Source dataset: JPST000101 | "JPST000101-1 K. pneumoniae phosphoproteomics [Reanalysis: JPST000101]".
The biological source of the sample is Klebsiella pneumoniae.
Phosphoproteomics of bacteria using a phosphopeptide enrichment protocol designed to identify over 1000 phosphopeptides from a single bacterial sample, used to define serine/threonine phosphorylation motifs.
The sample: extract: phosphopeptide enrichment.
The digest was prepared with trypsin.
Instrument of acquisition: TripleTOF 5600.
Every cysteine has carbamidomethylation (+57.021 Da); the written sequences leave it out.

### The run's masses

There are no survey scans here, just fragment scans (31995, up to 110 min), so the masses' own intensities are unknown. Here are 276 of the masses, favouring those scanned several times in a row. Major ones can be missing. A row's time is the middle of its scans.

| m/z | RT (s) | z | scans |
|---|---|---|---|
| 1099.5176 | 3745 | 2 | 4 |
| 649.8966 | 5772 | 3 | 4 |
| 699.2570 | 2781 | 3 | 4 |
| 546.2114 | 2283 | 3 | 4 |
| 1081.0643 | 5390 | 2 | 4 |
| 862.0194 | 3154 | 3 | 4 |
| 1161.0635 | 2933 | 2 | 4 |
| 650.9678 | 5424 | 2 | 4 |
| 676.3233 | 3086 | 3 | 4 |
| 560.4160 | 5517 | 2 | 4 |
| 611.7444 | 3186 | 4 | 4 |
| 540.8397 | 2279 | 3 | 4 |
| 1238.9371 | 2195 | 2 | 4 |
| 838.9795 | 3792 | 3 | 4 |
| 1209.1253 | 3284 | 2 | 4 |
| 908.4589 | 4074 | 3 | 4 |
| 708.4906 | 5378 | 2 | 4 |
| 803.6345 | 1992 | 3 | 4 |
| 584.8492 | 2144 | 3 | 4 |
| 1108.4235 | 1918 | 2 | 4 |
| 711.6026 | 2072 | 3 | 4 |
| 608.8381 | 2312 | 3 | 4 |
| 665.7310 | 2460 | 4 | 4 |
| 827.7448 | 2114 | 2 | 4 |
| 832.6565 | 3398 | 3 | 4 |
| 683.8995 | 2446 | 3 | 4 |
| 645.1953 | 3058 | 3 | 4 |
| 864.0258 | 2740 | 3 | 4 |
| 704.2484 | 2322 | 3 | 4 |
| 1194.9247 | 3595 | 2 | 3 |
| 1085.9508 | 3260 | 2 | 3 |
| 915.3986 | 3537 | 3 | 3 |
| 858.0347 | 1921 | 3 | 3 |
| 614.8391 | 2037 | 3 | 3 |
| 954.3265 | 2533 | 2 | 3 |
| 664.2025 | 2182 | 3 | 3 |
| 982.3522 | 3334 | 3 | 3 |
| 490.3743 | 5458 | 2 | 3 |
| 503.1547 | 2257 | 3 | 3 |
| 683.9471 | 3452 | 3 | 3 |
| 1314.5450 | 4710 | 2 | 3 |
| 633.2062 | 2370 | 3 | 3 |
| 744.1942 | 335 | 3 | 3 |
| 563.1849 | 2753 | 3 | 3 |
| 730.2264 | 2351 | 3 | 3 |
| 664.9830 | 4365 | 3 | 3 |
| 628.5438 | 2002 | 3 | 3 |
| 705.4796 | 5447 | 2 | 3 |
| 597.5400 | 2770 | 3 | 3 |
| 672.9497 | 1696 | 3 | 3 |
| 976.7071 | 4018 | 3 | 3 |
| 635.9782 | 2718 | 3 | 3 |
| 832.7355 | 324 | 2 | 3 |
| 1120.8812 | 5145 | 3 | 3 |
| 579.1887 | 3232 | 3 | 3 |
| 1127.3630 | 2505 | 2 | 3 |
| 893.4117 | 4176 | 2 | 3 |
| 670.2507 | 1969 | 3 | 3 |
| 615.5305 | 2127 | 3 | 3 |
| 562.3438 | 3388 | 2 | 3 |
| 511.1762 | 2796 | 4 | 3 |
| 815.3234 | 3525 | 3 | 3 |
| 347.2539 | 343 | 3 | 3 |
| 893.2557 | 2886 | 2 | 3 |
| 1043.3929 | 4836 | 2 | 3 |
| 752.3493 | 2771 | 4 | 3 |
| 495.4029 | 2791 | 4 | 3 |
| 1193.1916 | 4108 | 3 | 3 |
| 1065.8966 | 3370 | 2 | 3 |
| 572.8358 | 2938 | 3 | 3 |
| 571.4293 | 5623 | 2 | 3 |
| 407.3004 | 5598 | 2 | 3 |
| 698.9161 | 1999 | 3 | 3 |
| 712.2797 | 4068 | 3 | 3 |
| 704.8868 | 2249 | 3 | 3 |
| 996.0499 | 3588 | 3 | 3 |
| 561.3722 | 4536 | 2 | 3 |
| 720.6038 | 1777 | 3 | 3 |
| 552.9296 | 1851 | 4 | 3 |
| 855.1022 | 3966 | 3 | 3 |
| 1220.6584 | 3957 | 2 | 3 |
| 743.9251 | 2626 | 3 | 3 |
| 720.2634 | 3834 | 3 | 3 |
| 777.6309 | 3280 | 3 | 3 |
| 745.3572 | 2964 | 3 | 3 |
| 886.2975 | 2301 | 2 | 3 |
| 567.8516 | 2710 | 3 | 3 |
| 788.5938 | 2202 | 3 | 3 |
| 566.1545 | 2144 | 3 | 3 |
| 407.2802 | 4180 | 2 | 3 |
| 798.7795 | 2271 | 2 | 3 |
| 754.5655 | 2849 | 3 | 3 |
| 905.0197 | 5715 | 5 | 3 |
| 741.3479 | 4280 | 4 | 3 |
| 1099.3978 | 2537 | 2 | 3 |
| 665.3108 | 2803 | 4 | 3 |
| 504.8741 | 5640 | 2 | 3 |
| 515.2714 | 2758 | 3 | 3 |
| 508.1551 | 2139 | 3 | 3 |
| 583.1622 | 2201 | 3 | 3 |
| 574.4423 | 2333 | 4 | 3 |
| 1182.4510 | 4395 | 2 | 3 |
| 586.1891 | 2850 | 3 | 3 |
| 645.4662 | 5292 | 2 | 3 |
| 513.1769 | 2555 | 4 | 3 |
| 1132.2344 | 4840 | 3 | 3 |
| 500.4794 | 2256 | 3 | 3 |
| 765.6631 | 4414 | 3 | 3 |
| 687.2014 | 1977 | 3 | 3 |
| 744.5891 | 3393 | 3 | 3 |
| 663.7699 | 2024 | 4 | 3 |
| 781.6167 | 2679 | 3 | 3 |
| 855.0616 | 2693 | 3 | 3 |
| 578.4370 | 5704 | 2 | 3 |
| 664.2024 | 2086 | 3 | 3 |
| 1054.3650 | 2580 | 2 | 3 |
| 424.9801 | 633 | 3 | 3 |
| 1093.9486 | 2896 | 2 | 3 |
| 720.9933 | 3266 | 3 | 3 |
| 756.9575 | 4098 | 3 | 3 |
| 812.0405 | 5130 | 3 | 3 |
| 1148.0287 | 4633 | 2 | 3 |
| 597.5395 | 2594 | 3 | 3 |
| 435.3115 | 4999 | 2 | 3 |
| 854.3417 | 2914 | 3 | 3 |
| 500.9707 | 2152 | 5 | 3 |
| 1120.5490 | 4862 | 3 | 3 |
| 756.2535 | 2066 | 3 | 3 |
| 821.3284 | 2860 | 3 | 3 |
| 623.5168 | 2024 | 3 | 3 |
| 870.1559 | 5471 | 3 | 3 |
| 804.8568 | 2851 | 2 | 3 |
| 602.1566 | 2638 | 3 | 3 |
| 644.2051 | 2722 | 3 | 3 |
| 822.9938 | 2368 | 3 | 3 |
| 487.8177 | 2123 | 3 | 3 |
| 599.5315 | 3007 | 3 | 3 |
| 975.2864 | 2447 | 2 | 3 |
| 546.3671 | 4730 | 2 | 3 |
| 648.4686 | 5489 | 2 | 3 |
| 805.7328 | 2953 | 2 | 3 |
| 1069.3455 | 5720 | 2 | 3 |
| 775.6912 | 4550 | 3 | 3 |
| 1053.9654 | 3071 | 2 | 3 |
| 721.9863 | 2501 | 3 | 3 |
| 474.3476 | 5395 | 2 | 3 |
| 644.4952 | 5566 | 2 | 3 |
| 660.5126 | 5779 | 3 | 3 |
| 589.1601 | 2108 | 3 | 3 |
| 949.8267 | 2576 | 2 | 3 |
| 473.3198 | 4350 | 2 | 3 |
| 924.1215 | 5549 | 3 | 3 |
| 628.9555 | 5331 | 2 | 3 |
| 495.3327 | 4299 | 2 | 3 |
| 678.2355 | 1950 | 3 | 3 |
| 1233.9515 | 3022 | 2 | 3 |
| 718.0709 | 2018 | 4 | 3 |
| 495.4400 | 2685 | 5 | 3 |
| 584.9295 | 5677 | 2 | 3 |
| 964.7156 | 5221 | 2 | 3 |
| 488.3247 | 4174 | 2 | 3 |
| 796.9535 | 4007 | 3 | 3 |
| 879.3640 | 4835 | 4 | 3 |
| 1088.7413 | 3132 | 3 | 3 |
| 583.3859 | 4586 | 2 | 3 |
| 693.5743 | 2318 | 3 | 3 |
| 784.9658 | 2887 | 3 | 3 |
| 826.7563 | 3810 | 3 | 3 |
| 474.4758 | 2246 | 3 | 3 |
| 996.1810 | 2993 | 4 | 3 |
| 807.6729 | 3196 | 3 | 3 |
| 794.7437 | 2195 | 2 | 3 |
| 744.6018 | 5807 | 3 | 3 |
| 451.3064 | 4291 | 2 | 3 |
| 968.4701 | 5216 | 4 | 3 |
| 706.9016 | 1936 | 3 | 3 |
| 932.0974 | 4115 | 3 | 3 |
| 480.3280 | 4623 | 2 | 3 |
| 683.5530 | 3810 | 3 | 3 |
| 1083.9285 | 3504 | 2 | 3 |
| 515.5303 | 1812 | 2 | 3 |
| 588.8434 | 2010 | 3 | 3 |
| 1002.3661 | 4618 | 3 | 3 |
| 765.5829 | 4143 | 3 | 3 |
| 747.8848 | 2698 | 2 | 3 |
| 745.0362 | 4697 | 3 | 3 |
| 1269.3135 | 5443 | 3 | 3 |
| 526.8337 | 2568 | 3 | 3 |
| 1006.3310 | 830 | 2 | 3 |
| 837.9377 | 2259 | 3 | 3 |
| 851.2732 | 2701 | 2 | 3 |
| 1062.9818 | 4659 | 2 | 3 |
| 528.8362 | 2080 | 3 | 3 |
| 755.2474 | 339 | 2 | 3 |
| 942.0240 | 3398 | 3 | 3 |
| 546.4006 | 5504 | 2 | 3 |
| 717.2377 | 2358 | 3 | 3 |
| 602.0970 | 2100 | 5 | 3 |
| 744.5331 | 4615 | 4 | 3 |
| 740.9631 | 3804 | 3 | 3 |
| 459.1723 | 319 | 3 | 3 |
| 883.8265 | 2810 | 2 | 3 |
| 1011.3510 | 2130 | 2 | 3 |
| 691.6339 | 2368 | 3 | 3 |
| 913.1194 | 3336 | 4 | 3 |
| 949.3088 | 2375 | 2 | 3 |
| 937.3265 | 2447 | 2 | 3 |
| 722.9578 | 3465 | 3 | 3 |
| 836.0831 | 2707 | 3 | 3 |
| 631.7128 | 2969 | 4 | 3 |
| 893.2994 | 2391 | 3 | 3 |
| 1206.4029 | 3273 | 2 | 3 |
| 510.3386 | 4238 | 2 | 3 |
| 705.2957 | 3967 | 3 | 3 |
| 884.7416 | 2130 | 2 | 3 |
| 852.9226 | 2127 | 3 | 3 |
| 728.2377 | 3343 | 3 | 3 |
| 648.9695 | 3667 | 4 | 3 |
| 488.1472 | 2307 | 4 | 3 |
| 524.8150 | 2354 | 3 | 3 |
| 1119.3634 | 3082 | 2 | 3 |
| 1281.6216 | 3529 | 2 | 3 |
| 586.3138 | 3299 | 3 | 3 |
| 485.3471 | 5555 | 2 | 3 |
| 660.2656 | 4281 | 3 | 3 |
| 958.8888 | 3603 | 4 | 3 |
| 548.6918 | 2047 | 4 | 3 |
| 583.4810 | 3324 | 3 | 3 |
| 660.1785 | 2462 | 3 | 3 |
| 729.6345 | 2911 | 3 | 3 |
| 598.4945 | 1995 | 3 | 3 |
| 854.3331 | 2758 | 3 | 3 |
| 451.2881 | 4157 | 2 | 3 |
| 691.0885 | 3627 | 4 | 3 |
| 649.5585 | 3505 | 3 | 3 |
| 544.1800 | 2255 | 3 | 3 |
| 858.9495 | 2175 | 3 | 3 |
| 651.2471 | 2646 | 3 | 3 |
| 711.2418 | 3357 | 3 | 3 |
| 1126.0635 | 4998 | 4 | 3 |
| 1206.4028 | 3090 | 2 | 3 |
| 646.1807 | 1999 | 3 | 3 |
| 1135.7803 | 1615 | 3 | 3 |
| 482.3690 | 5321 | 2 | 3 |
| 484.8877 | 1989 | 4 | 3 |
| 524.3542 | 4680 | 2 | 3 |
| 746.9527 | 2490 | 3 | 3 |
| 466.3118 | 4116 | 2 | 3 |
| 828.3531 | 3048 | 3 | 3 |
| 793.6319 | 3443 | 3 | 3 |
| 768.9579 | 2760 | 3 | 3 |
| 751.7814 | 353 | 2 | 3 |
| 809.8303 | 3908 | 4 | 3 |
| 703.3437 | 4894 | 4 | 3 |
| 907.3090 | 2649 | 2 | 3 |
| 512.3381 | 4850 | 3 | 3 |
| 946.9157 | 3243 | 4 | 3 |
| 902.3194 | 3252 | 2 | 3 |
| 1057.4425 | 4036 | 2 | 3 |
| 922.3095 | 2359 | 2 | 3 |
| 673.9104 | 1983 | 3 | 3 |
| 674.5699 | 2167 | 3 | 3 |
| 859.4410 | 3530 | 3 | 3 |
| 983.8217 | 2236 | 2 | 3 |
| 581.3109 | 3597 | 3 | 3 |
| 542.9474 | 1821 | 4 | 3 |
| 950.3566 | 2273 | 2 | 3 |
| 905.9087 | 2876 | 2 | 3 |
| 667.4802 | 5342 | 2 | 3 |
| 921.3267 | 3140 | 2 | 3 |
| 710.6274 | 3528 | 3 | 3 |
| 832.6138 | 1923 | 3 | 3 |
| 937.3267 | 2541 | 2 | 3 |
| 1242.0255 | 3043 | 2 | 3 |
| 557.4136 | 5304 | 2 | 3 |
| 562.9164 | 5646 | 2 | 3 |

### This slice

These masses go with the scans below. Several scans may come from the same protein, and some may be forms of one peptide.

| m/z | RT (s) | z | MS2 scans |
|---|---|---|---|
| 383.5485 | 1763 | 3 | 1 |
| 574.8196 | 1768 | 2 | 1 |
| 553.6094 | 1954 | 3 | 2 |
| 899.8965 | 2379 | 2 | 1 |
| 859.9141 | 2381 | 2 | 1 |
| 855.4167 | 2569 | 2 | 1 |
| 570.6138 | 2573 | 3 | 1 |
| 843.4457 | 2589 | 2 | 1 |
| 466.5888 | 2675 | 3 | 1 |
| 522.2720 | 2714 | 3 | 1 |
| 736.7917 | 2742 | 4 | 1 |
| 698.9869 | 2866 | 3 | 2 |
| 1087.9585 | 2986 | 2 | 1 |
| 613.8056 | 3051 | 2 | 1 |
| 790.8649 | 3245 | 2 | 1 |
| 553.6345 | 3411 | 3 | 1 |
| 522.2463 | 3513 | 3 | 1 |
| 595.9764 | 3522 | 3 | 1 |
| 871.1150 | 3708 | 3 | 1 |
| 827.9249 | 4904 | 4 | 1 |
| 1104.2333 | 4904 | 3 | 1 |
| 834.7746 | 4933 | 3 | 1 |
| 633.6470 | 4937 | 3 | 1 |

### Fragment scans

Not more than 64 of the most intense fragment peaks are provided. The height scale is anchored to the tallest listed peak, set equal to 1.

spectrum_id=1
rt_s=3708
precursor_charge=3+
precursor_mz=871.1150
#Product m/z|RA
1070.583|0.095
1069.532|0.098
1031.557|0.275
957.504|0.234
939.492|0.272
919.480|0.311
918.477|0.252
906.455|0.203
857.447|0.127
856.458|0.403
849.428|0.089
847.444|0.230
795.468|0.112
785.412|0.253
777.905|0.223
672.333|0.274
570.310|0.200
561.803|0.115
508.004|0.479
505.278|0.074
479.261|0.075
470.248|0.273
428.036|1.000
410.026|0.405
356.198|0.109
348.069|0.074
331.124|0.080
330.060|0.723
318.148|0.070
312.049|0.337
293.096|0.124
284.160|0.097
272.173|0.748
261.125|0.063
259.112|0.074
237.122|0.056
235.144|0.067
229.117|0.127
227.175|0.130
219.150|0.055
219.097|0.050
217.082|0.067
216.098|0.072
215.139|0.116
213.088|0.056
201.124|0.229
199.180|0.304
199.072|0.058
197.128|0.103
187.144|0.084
Proposed sequence: RAITDDIATLSAVSQVDYDGM(+15.99)ILK (confidence 0.90)
Source protein: Uroporphyrinogen-III C-methyltransferase (ETE60_21850, A0A483L3N4)
Labelled peaks: b8 = 856.458; b6 = 672.333; b9-H2O++ = 470.248; b9-H2O = 939.492; b7 = 785.412; b9 = 957.504; y8-CH4SO = 906.455; b11-H2O++ = 570.310; y9 = 1069.532; b10 = 1070.583; y3++ = 187.144; b9++ = 479.261; GM(+15.99)I internal = 318.148

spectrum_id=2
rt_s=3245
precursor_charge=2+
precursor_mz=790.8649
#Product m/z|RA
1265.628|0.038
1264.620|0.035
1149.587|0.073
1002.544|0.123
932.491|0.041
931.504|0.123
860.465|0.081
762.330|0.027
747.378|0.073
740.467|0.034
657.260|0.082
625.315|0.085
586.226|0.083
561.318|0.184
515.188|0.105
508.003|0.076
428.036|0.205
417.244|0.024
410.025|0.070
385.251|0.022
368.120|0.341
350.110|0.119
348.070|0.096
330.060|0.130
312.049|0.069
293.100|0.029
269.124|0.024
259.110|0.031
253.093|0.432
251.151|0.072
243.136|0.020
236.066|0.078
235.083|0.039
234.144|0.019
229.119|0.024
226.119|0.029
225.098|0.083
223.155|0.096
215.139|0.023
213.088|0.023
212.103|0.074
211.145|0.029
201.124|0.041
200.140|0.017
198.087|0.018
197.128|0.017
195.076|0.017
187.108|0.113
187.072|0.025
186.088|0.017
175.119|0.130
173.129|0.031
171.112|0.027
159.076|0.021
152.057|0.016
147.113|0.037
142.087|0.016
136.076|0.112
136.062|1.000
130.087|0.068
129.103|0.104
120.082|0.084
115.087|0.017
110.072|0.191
Proposed sequence: DHDFAAIADFGM(+15.99)VR (confidence 0.99)
Source protein: Purine nucleoside phosphorylase DeoD-type (deoD, A6THZ9)
Labelled peaks: b2 = 253.093; b3 = 368.120; immonium H = 110.072; y5-CH4SO = 561.318; y1 = 175.119; y9-CH4SO = 931.504; b3-H2O = 350.110; b4 = 515.188; y5 = 625.315; immonium F = 120.082; a2 = 225.098; b5 = 586.226; b6 = 657.260; y8-CH4SO = 860.465; y7-CH4SO = 747.378; b2-H2O = 235.083

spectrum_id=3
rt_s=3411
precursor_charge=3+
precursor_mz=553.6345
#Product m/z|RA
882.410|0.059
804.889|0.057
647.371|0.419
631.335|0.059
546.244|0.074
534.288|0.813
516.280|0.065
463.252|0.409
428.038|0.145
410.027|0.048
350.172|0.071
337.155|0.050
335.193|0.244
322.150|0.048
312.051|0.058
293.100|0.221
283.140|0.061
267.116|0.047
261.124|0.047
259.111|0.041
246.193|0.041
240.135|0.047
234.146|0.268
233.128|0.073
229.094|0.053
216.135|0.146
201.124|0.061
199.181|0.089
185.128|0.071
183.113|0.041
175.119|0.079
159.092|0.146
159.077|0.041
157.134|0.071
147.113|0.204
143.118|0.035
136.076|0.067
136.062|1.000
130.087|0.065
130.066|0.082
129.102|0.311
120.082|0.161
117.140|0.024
Proposed sequence: LGVNWTGGNLLAGATSK (confidence 0.90)
Source protein: Fimbrial protein (NCTC9637_01517, A0A377W0K6)
Labelled peaks: y6 = 534.288; y7 = 647.371; y5 = 463.252; y1-H2O = 129.102; y2 = 234.146; y3 = 335.193; y1 = 147.113; y3-H2O++ = 159.092; y2-H2O = 216.135; LA internal = 185.128; LA-CO internal = 157.134; y1-NH3 = 130.087; y6-H2O = 516.280; b9-NH3 = 882.410; GGN internal = 229.094; TG internal = 159.077; a2 = 143.118

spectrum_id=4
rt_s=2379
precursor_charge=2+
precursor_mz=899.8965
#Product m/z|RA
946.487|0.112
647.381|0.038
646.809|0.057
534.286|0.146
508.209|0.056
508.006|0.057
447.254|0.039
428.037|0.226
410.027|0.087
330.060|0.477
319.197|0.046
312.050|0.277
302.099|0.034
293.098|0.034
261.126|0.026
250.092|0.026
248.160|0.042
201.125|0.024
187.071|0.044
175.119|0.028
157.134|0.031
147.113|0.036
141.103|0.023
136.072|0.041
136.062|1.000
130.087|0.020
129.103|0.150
Proposed sequence: GVGEDIS(+79.97)DGGNAISGAATK (confidence 0.90)
Source protein: Entericidin B membrane lipoprotein (NGKP54_PROKKA_04379, A0A8D6Q5B4)
Labelled peaks: a2 = 129.103; y6 = 534.286; y11 = 946.487; y3 = 319.197; y2 = 248.160; y5 = 447.254; y1 = 147.113; y1-NH3 = 130.087

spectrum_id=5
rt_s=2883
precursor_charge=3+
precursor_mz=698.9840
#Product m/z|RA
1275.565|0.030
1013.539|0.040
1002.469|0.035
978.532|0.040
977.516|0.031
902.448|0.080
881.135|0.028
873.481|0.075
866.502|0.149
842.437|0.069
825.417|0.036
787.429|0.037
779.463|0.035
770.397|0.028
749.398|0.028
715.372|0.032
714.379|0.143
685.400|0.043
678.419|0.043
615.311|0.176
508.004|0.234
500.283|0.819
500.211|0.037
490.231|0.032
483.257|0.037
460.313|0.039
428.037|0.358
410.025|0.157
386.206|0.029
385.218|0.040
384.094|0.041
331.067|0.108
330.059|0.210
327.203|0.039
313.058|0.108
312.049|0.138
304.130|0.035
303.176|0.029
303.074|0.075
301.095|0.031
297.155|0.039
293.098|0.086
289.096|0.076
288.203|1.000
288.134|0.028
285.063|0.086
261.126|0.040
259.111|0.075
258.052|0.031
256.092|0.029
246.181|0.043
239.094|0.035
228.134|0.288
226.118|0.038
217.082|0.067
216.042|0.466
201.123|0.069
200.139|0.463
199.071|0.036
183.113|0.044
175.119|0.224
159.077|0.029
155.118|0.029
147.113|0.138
Proposed sequence: NLSSFAAEGSECQVDPDLR (confidence 0.99)
Source protein: Glyoxalase (elbB, A0A378B3S0)
Labelled peaks: y2 = 288.203; y4 = 500.283; a2 = 200.139; b2 = 228.134; y1 = 175.119; y5 = 615.311; y6 = 714.379; CQ internal = 289.096; LS internal = 201.123; y7 = 842.437; SE internal = 217.082; LS-H2O internal = 183.113; y3-H2O = 385.218; b3-H2O = 297.155; y4-NH3 = 483.257; SE-H2O internal = 199.071; y7-NH3 = 825.417; y8 = 1002.469; y11 = 1275.565; y3-NH3 = 386.206

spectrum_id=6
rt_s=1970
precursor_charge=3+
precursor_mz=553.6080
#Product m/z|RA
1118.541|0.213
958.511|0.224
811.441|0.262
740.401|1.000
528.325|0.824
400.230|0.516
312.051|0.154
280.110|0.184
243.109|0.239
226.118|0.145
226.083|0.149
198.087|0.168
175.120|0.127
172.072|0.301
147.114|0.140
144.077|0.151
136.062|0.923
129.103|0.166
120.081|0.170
Proposed sequence: NGAQAVCFAPDKPQR (confidence 0.99)
Source protein: Glyoxalase (elbB, A0A378B3S0)
Labelled peaks: y6 = 740.401; y4 = 528.325; y3 = 400.230; b2 = 172.072; y7 = 811.441; b3 = 243.109; y8 = 958.511; y9 = 1118.541; immonium F = 120.081; a2 = 144.077; b3-NH3 = 226.083; PQ internal = 226.118; y1 = 175.120

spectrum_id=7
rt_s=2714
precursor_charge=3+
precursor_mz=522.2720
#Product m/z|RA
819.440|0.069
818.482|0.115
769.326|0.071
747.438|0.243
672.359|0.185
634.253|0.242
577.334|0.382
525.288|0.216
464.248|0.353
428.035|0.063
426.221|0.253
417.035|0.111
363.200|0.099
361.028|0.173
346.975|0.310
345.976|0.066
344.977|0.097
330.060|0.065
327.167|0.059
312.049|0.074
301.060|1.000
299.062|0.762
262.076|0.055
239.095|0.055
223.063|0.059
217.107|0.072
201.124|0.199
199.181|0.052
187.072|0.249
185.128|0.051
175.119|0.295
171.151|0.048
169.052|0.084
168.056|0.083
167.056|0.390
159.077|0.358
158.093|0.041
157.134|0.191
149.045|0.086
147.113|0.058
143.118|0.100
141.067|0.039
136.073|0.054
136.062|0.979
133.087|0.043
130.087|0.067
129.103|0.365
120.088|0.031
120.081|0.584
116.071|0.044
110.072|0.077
Proposed sequence: M(+15.99)KENDIAGILTSTR (confidence 0.99)
Source protein: CoA-binding protein (IE987_11580, A0A927HNK4)
Labelled peaks: y5 = 577.334; y4 = 464.248; y1 = 175.119; y7 = 747.438; b5 = 634.253; y8 = 818.482; y3 = 363.200; y1-NH3 = 158.093

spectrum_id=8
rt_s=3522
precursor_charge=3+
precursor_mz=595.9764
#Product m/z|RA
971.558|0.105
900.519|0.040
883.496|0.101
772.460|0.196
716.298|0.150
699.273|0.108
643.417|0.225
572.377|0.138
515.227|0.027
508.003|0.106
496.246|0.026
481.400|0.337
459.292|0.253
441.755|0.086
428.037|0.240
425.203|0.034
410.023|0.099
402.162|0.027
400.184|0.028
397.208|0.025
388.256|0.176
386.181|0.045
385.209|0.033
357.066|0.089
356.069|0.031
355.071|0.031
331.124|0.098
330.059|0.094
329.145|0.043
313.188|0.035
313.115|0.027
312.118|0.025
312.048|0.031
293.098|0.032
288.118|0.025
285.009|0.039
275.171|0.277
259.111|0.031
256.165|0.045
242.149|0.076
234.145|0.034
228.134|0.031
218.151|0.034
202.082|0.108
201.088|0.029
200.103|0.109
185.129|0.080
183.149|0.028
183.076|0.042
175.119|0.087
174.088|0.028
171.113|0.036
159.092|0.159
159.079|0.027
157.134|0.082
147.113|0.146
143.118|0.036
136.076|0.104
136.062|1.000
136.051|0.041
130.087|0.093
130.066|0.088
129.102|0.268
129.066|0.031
Proposed sequence: NSEAAWGVAQEAIAIGAK (confidence 0.99)
Source protein: CoA-binding protein (IE987_11580, A0A927HNK4)
Labelled peaks: y3 = 275.171; y1-H2O = 129.102; y5 = 459.292; y7 = 643.417; y8 = 772.460; y4 = 388.256; immonium W = 159.092; b7 = 716.298; y1 = 147.113; y6 = 572.377; AQ internal = 200.103; b2 = 202.082; b7-NH3 = 699.273; y10 = 971.558; y9-NH3 = 883.496; b3 = 331.124; y1-NH3 = 130.087; y9-H2O++ = 441.755; AI-CO internal = 157.134; AI internal = 185.129; AIG internal = 242.149; AAWG internal = 386.181; AIA internal = 256.165; AQE internal = 329.145; EA-H2O internal = 183.076; y9 = 900.519; VA-CO internal = 143.118; VA internal = 171.113; AIGA internal = 313.188; y2 = 218.151; EAIA internal = 385.209; GA internal = 129.066; GVA internal = 228.134; EA internal = 201.088; AQEA internal = 400.184; a2 = 174.088; b4 = 402.162; b3-H2O = 313.115; SEA internal = 288.118

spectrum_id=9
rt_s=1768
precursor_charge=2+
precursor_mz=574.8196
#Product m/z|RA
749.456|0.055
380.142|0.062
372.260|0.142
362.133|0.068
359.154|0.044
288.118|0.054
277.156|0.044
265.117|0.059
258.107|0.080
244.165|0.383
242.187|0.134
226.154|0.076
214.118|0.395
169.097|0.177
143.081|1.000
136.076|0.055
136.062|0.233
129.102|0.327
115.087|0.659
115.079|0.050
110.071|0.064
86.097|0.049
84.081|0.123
Proposed sequence: AAAADTYLKPK (confidence 0.99)
Source protein: Fimbrial protein (NCTC9637_01517, A0A377W0K6)
Labelled peaks: b2 = 143.081; a2 = 115.087; b3 = 214.118; y2 = 244.165; y1-H2O = 129.102; y3 = 372.260; LK internal = 242.187; immonium K-NH3 = 84.081; AAD internal = 258.107; y2-H2O = 226.154; DTY-H2O internal = 362.133; DTY internal = 380.142; TY internal = 265.117; y6 = 749.456; immonium Y = 136.076; ADT internal = 288.118; immonium L/I = 86.097; YL internal = 277.156; AADT internal = 359.154

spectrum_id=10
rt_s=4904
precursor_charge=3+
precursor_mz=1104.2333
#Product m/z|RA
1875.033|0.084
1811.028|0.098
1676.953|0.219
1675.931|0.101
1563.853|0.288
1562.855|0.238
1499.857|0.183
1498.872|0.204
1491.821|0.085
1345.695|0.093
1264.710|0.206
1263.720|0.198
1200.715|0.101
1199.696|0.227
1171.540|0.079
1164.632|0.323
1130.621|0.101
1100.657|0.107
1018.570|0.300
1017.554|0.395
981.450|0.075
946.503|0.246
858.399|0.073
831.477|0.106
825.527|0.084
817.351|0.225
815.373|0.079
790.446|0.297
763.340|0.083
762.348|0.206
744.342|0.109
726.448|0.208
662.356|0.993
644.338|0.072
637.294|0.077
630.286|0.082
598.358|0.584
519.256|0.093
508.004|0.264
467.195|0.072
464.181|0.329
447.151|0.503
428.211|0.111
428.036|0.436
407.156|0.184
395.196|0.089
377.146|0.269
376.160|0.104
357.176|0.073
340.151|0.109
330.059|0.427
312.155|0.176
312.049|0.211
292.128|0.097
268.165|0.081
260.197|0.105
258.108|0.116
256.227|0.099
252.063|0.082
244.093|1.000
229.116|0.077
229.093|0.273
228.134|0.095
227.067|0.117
Proposed sequence: DQYGINAASSAQEVAQIADIVFGAVKPGIM(+15.99)TK as its M+2 isotope (confidence 0.85)
Source protein: Pyrroline-5-carboxylate reductase (proC, A0A8D6D4X2)
Labelled peaks: b2 = 244.093; y6 = 662.356; y6-CH4SO = 598.358; b4-NH3 = 447.151; b4 = 464.181; y11 = 1164.632; y7 = 790.446; y15 iso1 = 1563.853; y15 = 1562.855; y7-CH4SO = 726.448; b7 = 762.348; y12 = 1263.720; b3 = 407.156; b2-NH3 = 227.067; AQEV internal = 428.211; b7-H2O = 744.342; y16 = 1675.931; GAV internal = 228.134; y3 = 395.196; y14 = 1491.821; y18 = 1875.033; PGI internal = 268.165; b8-H2O = 815.373; QEV internal = 357.176; y6-H2O = 644.338

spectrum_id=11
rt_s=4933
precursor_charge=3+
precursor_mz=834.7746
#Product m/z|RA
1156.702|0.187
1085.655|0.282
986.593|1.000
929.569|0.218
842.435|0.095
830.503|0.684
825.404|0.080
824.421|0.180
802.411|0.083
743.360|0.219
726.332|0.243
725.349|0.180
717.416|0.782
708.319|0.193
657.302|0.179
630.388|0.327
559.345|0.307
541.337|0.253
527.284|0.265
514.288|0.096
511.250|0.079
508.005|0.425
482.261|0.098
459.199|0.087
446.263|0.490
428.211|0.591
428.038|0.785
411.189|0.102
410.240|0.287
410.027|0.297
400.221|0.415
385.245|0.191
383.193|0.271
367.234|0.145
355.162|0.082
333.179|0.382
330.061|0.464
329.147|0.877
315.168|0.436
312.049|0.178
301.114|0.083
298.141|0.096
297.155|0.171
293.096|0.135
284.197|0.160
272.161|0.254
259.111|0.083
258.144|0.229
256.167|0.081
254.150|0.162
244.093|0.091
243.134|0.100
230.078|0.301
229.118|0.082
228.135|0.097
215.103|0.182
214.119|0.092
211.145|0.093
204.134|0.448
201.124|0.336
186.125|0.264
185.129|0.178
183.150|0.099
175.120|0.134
Proposed sequence: VDNVVDTVGAGDGFAVGVISALLEGK (confidence 0.99)
Source protein: Carbohydrate kinase PfkB domain-containing protein (KPZU09_55610, A0A919LXD9)
Labelled peaks: y10 = 986.593; b3 = 329.147; y7 = 717.416; y8 = 830.503; b4 = 428.211; y4 = 446.263; y2 = 204.134; y3-H2O = 315.168; a4 = 400.221; y3 = 333.179; TV internal = 201.124; y6 = 630.388; y5 = 559.345; DN internal = 230.078; y11 = 1085.655; b5 = 527.284; y2-H2O = 186.125; ISA internal = 272.161; y5-H2O = 541.337; b7-NH3 = 726.332; TVG internal = 258.144; b7 = 743.360; y9 = 929.569; ISAL internal = 385.245; y12 = 1156.702; b2 = 215.103; b8-H2O = 824.421; b7-H2O = 725.349; AL internal = 185.129; ISA-H2O internal = 254.150; b4-NH3 = 411.189; LE internal = 243.134; VGA internal = 228.135; b8 = 842.435; NV internal = 214.119; AGD internal = 244.093; GAGD internal = 301.114; VGV internal = 256.167; b8-NH3 = 825.404

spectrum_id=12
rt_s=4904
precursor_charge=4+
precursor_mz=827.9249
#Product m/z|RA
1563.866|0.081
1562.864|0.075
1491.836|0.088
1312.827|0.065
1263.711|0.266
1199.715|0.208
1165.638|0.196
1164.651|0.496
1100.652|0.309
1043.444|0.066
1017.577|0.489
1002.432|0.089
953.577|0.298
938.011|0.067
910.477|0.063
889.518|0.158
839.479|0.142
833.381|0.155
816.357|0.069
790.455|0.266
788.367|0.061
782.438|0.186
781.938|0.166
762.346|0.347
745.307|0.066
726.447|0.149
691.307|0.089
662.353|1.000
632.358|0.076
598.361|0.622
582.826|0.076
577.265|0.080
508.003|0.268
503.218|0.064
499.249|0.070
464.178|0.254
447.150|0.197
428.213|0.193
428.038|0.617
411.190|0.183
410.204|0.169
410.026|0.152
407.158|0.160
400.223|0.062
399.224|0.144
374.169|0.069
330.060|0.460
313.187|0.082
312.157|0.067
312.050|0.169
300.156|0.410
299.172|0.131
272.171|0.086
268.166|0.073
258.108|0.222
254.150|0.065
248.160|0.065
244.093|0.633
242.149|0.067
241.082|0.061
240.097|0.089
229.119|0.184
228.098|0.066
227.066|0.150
Proposed sequence: DQYGINAASSAQEVAQIADIVFGAVKPGIM(+15.99)TK (confidence 0.98)
Source protein: Pyrroline-5-carboxylate reductase (proC, A0A8D6D4X2)
Labelled peaks: y6 = 662.353; b2 = 244.093; y6-CH4SO = 598.361; y11 = 1164.651; y10 = 1017.577; EVA internal = 300.156; b7 = 762.346; y11-CH4SO = 1100.652; y10-CH4SO = 953.577; y7 = 790.455; y12 = 1263.711; b4 = 464.178; QE internal = 258.108; y12-CH4SO = 1199.715; b4-NH3 = 447.150; AQEV internal = 428.213; y15++ iso1 = 782.438; EV internal = 229.119; y15++ = 781.938; b3 = 407.158; y8 = 889.518; b8 = 833.381; b2-NH3 = 227.066; y7-CH4SO = 726.447; ADIV internal = 399.224; INA internal = 299.172; b6 = 691.307; QE-H2O internal = 240.097; y14 = 1491.836; AQI internal = 313.187; y15 iso1 = 1563.866; b5 = 577.265; y12++ = 632.358; y11++ = 582.826; y15 = 1562.864; PGI internal = 268.166; SSAQ internal = 374.169; b8-NH3 = 816.357; QI internal = 242.149; y18++ = 938.011; b7-NH3 = 745.307; y2 = 248.160

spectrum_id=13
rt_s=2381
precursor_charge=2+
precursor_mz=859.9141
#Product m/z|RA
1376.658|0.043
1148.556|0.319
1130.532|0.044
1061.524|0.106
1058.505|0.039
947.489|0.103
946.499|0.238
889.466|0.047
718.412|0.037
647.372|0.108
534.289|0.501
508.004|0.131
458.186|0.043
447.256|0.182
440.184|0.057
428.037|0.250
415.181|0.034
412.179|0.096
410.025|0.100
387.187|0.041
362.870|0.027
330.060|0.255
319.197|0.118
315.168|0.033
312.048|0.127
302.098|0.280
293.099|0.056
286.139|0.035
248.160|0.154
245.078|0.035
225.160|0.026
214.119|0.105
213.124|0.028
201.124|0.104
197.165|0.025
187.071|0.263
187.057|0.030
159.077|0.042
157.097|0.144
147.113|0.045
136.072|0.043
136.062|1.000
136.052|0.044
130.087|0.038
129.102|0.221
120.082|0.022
Against scan 4, the neutral mass is about 79.96 Da lighter. Recurring here: that scan's y1, y2, y3, y5, y6 and y11.
Proposed sequence: GVGEDISDGGNAISGAATK (confidence 0.99)
Source protein: Entericidin B membrane lipoprotein (NGKP54_PROKKA_04379, A0A8D6Q5B4)
Labelled peaks: y6 = 534.289; y13 = 1148.556; GED internal = 302.098; GE internal = 187.071; y11 = 946.499; a2 = 129.102; y5 = 447.256; y2 = 248.160; b2 = 157.097; y3 = 319.197; y7 = 647.372; y12 = 1061.524; b3 = 214.119; IS internal = 201.124; y10 = 889.466; y1 = 147.113; b5 = 458.186; y15 = 1376.658; GE-CO internal = 159.077; y1-NH3 = 130.087; y8 = 718.412; ED internal = 245.078; VGE internal = 286.139; GEDI internal = 415.181

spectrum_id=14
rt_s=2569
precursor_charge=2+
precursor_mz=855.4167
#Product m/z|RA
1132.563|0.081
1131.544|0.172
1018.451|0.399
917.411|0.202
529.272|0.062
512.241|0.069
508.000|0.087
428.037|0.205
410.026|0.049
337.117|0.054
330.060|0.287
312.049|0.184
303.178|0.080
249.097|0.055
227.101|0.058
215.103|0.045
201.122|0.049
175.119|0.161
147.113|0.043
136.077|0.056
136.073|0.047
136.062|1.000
Proposed sequence: DVINHLTGEAMPEQR (confidence 0.99)
Source protein: Glyoxalase (elbB, A0A378B3S0)
Labelled peaks: y9 = 1018.451; y8 = 917.411; y10 = 1131.544; y1 = 175.119; y2 = 303.178; y4-NH3 = 512.241; y4 = 529.272; b2 = 215.103

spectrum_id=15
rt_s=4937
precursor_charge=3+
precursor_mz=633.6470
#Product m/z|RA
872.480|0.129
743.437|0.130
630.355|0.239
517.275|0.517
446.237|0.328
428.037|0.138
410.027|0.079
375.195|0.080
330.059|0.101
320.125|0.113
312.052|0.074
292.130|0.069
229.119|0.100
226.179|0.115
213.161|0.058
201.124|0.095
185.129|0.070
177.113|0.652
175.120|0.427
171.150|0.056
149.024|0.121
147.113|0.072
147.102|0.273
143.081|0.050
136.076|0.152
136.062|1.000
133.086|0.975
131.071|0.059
Proposed sequence: DGFAALAS(+79.97)TIEILAAAER (confidence 0.60); alternatively DGFAALAST(+79.97)IEILAAAER (confidence 0.30)
Source protein: Histidinol dehydrogenase (hisD, A0AAX1L194)
Labelled peaks, taking the likeliest candidate: y5 = 517.275; y1 = 175.120; y4 = 446.237; y6 = 630.355; y7 = 743.437; y8 = 872.480; b3 = 320.125; y3 = 375.195; a3 = 292.130

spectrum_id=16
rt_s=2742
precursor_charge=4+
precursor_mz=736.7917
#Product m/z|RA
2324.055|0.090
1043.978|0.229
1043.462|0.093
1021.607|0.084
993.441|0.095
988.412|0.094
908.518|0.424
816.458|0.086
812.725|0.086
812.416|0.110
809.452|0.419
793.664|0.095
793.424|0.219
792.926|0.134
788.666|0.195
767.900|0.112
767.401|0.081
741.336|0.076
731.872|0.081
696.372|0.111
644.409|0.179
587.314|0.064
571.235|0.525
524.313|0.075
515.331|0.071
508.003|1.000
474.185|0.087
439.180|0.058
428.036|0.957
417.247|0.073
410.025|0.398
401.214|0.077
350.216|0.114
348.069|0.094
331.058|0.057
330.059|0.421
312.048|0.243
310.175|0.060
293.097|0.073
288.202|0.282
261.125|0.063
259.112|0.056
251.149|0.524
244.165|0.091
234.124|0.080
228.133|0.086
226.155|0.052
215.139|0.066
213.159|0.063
Proposed sequence: none found

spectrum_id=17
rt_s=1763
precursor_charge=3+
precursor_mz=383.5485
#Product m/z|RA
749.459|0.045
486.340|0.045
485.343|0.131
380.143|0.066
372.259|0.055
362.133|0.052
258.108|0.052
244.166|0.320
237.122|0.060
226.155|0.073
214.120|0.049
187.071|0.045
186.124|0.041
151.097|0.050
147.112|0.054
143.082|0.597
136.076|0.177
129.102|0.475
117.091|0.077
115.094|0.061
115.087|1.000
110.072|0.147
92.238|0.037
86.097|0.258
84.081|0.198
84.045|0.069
The same neutral mass as scan 9, in a different charge state and at about the same time. The peaks in common include scan 9's b2, b3, y2, y3 and y6.
Proposed sequence: AAAADTYLKPK (confidence 0.99)
Source protein: Fimbrial protein (NCTC9637_01517, A0A377W0K6)
Labelled peaks: a2 = 115.087; b2 = 143.082; y1-H2O = 129.102; y2 = 244.166; immonium L/I = 86.097; immonium K-NH3 = 84.081; immonium Y = 136.076; y4 = 485.343; y2-H2O = 226.155; DTY internal = 380.143; y3 = 372.259; y1 = 147.112; DTY-H2O internal = 362.133; AAD internal = 258.108; b3 = 214.120; y6 = 749.459; AD internal = 187.071; a3 = 186.124

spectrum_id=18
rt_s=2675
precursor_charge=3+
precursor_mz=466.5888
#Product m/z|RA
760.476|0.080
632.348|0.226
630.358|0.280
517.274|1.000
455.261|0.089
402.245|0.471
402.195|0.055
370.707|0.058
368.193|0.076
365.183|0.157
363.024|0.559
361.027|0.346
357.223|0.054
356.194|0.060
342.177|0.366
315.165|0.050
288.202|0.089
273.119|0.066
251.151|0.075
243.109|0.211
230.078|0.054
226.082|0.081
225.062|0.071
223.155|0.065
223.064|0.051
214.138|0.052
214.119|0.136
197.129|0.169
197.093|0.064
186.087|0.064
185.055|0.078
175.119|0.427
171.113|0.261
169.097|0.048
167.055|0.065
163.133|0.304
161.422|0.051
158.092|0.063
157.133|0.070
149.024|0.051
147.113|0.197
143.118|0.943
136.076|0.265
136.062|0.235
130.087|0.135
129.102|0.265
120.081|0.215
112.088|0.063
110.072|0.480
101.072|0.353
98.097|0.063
Proposed sequence: VNQLANQIDNLR (confidence 0.99)
Source protein: Uroporphyrinogen-III C-methyltransferase (ETE60_21850, A0A483L3N4)
Labelled peaks: y4 = 517.274; y3 = 402.245; y1 = 175.119; b3 = 342.177; immonium Q = 101.072; y5 = 630.358; b2 = 214.119; y2 = 288.202; b4 = 455.261; b2-NH3 = 197.093; y1-NH3 = 158.092; immonium R-NH3 = 112.088; NQL internal = 356.194; y6-H2O++ = 370.707

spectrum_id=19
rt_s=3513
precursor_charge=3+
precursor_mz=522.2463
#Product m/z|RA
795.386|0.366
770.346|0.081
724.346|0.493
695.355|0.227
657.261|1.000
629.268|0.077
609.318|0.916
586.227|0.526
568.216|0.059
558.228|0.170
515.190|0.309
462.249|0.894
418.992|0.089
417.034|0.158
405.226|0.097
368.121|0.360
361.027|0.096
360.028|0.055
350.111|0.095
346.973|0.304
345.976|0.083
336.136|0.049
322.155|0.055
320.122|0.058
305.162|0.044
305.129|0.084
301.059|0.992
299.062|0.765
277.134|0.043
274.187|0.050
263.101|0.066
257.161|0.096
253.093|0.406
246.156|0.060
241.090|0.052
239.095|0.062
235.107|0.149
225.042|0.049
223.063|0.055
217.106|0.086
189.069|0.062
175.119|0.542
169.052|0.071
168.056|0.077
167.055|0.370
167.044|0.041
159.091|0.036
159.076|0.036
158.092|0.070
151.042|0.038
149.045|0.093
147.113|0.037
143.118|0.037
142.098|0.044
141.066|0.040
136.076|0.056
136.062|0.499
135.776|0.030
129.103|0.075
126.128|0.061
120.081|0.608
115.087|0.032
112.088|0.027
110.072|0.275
Against scan 2, this peptide measures about 16.00 Da lighter. The peaks in common include that scan's b2, b3, b4, b5, b6 and y1. Moved by the same mass: that scan's y5 to 609.318.
Proposed sequence: DHDFAAIADFGMVR (confidence 0.99)
Source protein: Purine nucleoside phosphorylase DeoD-type (deoD, A6THZ9)
Labelled peaks: b6 = 657.261; y5 = 609.318; y4 = 462.249; immonium F = 120.081; y1 = 175.119; b5 = 586.227; y6 = 724.346; b2 = 253.093; y7 = 795.386; b3 = 368.121; b4 = 515.190; immonium H = 110.072; a5 = 558.228; DF-CO internal = 235.107; y3 = 405.226; y2-NH3 = 257.161; b3-H2O = 350.111; b7 = 770.346; a6 = 629.268; y1-NH3 = 158.092; DF internal = 263.101; GM internal = 189.069; b5-H2O = 568.216; DFG internal = 320.122; y2 = 274.187; FGM internal = 336.136; y5++ = 305.162; immonium R-NH3 = 112.088

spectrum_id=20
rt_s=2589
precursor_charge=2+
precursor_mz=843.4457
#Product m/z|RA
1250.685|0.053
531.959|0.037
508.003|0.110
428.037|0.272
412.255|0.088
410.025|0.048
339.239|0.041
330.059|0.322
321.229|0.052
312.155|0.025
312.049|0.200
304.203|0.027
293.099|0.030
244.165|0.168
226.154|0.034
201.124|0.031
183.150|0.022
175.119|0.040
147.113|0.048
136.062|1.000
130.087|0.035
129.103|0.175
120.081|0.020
Proposed sequence: KPIPLGVSESS(+79.97)VPAPK (confidence 0.40); alternatively KPIPLGVSES(+79.97)SVPAPK (confidence 0.25); alternatively KPIPLGVS(+79.97)ESSVPAPK (confidence 0.20)
Source protein: Der GTPase-activating protein YihI (yihI, A0A330XBJ7)
Labelled peaks, taking the likeliest candidate: y1-H2O = 129.103; y2 = 244.165; y4 = 412.255; b3-H2O = 321.229; y1 = 147.113; b3 = 339.239; y1-NH3 = 130.087; b2 = 226.154

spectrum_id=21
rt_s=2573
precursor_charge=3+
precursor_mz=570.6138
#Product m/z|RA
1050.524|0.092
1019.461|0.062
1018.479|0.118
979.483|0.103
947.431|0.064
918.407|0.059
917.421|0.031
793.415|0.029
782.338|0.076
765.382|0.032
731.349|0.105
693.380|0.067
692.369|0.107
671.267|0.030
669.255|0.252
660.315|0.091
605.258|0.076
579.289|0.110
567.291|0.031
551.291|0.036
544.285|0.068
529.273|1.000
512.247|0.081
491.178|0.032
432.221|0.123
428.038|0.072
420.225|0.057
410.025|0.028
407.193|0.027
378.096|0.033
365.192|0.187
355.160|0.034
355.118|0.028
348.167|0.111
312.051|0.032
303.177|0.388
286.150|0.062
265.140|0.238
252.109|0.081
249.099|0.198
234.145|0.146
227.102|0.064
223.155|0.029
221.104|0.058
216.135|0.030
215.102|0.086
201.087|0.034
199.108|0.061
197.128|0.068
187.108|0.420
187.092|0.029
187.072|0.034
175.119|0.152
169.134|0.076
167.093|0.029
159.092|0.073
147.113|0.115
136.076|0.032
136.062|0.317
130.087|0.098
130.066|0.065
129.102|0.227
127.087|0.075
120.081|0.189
The same neutral mass as scan 14, at another charge and at about the same time. Shared peaks include scan 14's b2, y1, y2, y4 and y8.
Proposed sequence: DVINHLTGEAMPEQR (confidence 0.99)
Source protein: Glyoxalase (elbB, A0A378B3S0)
Labelled peaks: y4 = 529.273; a2 = 187.108; y2 = 303.177; y4++ = 265.140; INH internal = 365.192; y1 = 175.119; y3 = 432.221; b5 = 579.289; b6 = 692.369; y6 = 731.349; b9 = 979.483; b10 = 1050.524; y5 = 660.315; b2 = 215.102; y4-NH3 = 512.247; NH internal = 252.109; PE internal = 227.102; y2-NH3 = 286.150; PE-CO internal = 199.108; a5 = 551.291; PEQ internal = 355.160; GE internal = 187.072; EA internal = 201.087; y8 = 917.421; b7 = 793.415

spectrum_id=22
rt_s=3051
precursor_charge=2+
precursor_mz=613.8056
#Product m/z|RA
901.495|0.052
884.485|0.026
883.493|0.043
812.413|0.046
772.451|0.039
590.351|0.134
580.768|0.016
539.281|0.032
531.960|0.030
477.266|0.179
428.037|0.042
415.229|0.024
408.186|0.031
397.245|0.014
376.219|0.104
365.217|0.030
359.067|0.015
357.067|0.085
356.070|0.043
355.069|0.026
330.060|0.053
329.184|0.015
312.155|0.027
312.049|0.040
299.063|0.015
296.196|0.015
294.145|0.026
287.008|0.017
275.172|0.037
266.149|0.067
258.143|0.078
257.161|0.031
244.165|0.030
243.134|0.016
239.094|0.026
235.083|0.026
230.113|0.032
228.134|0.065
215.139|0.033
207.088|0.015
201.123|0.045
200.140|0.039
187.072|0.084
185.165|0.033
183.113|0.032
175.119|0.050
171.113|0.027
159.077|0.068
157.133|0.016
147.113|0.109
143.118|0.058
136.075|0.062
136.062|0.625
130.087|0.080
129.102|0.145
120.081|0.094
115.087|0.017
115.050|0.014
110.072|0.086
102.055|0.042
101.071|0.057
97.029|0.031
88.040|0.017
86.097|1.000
Proposed sequence: GGIES(+79.97)IITTQK (confidence 0.99)
Source protein: Ribonuclease PH (rph, A6TFN5)
Labelled peaks: immonium L/I = 86.097; y4 = 477.266; y1-H2O = 129.102; y5 = 590.351; y1 = 147.113; y3 = 376.219; y1-NH3 = 130.087; y2-NH3 = 258.143; b3 = 228.134; GI-CO internal = 143.118; immonium Q = 101.071; y8-H3PO4 = 901.495; immonium E = 102.055; y7-H3PO4 = 772.451; a3 = 200.140; y2 = 275.172; IT internal = 215.139; TQ internal = 230.113; b6-H3PO4 = 539.281; y2-H2O = 257.161; GI internal = 171.113; IE internal = 243.134; b2 = 115.050

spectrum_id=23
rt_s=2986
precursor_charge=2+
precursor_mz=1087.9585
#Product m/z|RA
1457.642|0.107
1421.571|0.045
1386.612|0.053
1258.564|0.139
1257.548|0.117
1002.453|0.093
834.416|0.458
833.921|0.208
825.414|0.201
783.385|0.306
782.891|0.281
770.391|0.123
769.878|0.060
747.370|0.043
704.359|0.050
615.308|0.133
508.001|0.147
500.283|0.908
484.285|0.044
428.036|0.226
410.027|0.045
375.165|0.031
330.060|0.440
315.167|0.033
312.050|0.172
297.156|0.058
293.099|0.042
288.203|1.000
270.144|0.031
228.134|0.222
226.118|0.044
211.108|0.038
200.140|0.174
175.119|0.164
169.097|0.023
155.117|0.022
Compared with scan 5, the neutral mass is about 79.97 Da heavier. Shared peaks include scan 5's b2, y1, y2, y4 and y5.
Proposed sequence: NLSSFAAEGS(+79.97)ECQVDPDLR (confidence 0.99)
Source protein: Glyoxalase (elbB, A0A378B3S0)
Labelled peaks: y2 = 288.203; y4 = 500.283; b2 = 228.134; y7-NH3 = 825.414; a2 = 200.140; y1 = 175.119; y5 = 615.308; y11-H3PO4 = 1257.548; y13-H3PO4 = 1457.642; b3-H2O = 297.156; b2-NH3 = 211.108; b3 = 315.167

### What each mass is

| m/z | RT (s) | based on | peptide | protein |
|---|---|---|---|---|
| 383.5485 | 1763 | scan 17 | AAAADTYLKPK | Fimbrial protein (A0A377W0K6) |
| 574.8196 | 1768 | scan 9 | AAAADTYLKPK | Fimbrial protein (A0A377W0K6) |
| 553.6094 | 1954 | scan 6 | NGAQAVCFAPDKPQR | elbB |
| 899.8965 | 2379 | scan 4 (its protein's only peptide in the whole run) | GVGEDIS(+79.97)DGGNAISGAATK | Entericidin B membrane lipoprotein (A0A8D6Q5B4) (rests on one peptide) |
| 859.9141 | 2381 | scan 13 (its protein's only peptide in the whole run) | GVGEDISDGGNAISGAATK | Entericidin B membrane lipoprotein (A0A8D6Q5B4) (rests on one peptide) |
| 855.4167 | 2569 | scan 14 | DVINHLTGEAMPEQR | elbB |
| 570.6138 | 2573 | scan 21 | DVINHLTGEAMPEQR | elbB |
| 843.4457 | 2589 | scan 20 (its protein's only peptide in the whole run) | KPIPLGVSESS(+79.97)VPAPK (site uncertain) | yihI (rests on one peptide) |
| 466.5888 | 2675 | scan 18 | VNQLANQIDNLR | Uroporphyrinogen-III C-methyltransferase (A0A483L3N4) |
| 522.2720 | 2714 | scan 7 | M(+15.99)KENDIAGILTSTR | CoA-binding protein (A0A927HNK4) |
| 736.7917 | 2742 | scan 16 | no label | - |
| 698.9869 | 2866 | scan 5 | NLSSFAAEGSECQVDPDLR | elbB |
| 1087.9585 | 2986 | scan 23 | NLSSFAAEGS(+79.97)ECQVDPDLR | elbB |
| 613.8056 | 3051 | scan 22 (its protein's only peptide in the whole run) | GGIES(+79.97)IITTQK | rph (rests on one peptide) |
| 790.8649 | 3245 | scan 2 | DHDFAAIADFGM(+15.99)VR | deoD |
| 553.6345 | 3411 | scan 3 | LGVNWTGGNLLAGATSK | Fimbrial protein (A0A377W0K6) |
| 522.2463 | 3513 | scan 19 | DHDFAAIADFGMVR | deoD |
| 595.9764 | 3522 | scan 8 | NSEAAWGVAQEAIAIGAK | CoA-binding protein (A0A927HNK4) |
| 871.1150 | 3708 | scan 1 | RAITDDIATLSAVSQVDYDGM(+15.99)ILK | Uroporphyrinogen-III C-methyltransferase (A0A483L3N4) |
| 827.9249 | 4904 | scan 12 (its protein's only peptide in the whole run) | DQYGINAASSAQEVAQIADIVFGAVKPGIM(+15.99)TK | proC (rests on one peptide) |
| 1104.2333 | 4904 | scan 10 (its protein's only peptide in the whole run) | DQYGINAASSAQEVAQIADIVFGAVKPGIM(+15.99)TK as its M+2 isotope | proC (rests on one peptide) |
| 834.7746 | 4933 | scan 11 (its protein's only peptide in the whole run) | VDNVVDTVGAGDGFAVGVISALLEGK | Carbohydrate kinase PfkB domain-containing protein (A0A919LXD9) (rests on one peptide) |
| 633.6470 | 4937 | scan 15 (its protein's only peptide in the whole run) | DGFAALAS(+79.97)TIEILAAAER (site uncertain) | hisD (rests on one peptide) |

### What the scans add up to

- Scans 1 and 18: 2 peptides of Uroporphyrinogen-III C-methyltransferase (ETE60_21850, A0A483L3N4). These scans cover residues 183-218 of its 393 residues.
- Scans 3, 9 and 17: 2 peptides of Fimbrial protein (NCTC9637_01517, A0A377W0K6). These scans cover residues 52-62 and 85-101 of its 186 residues.
- Scans 5, 6, 14, 21 and 23: 3 peptides of Glyoxalase (elbB, A0A378B3S0). These scans cover residues 54-83 and 122-140 of its 239 residues.
- Scans 7 and 8: 2 peptides of CoA-binding protein (IE987_11580, A0A927HNK4). These scans cover residues 1-14 and 79-96 of its 148 residues.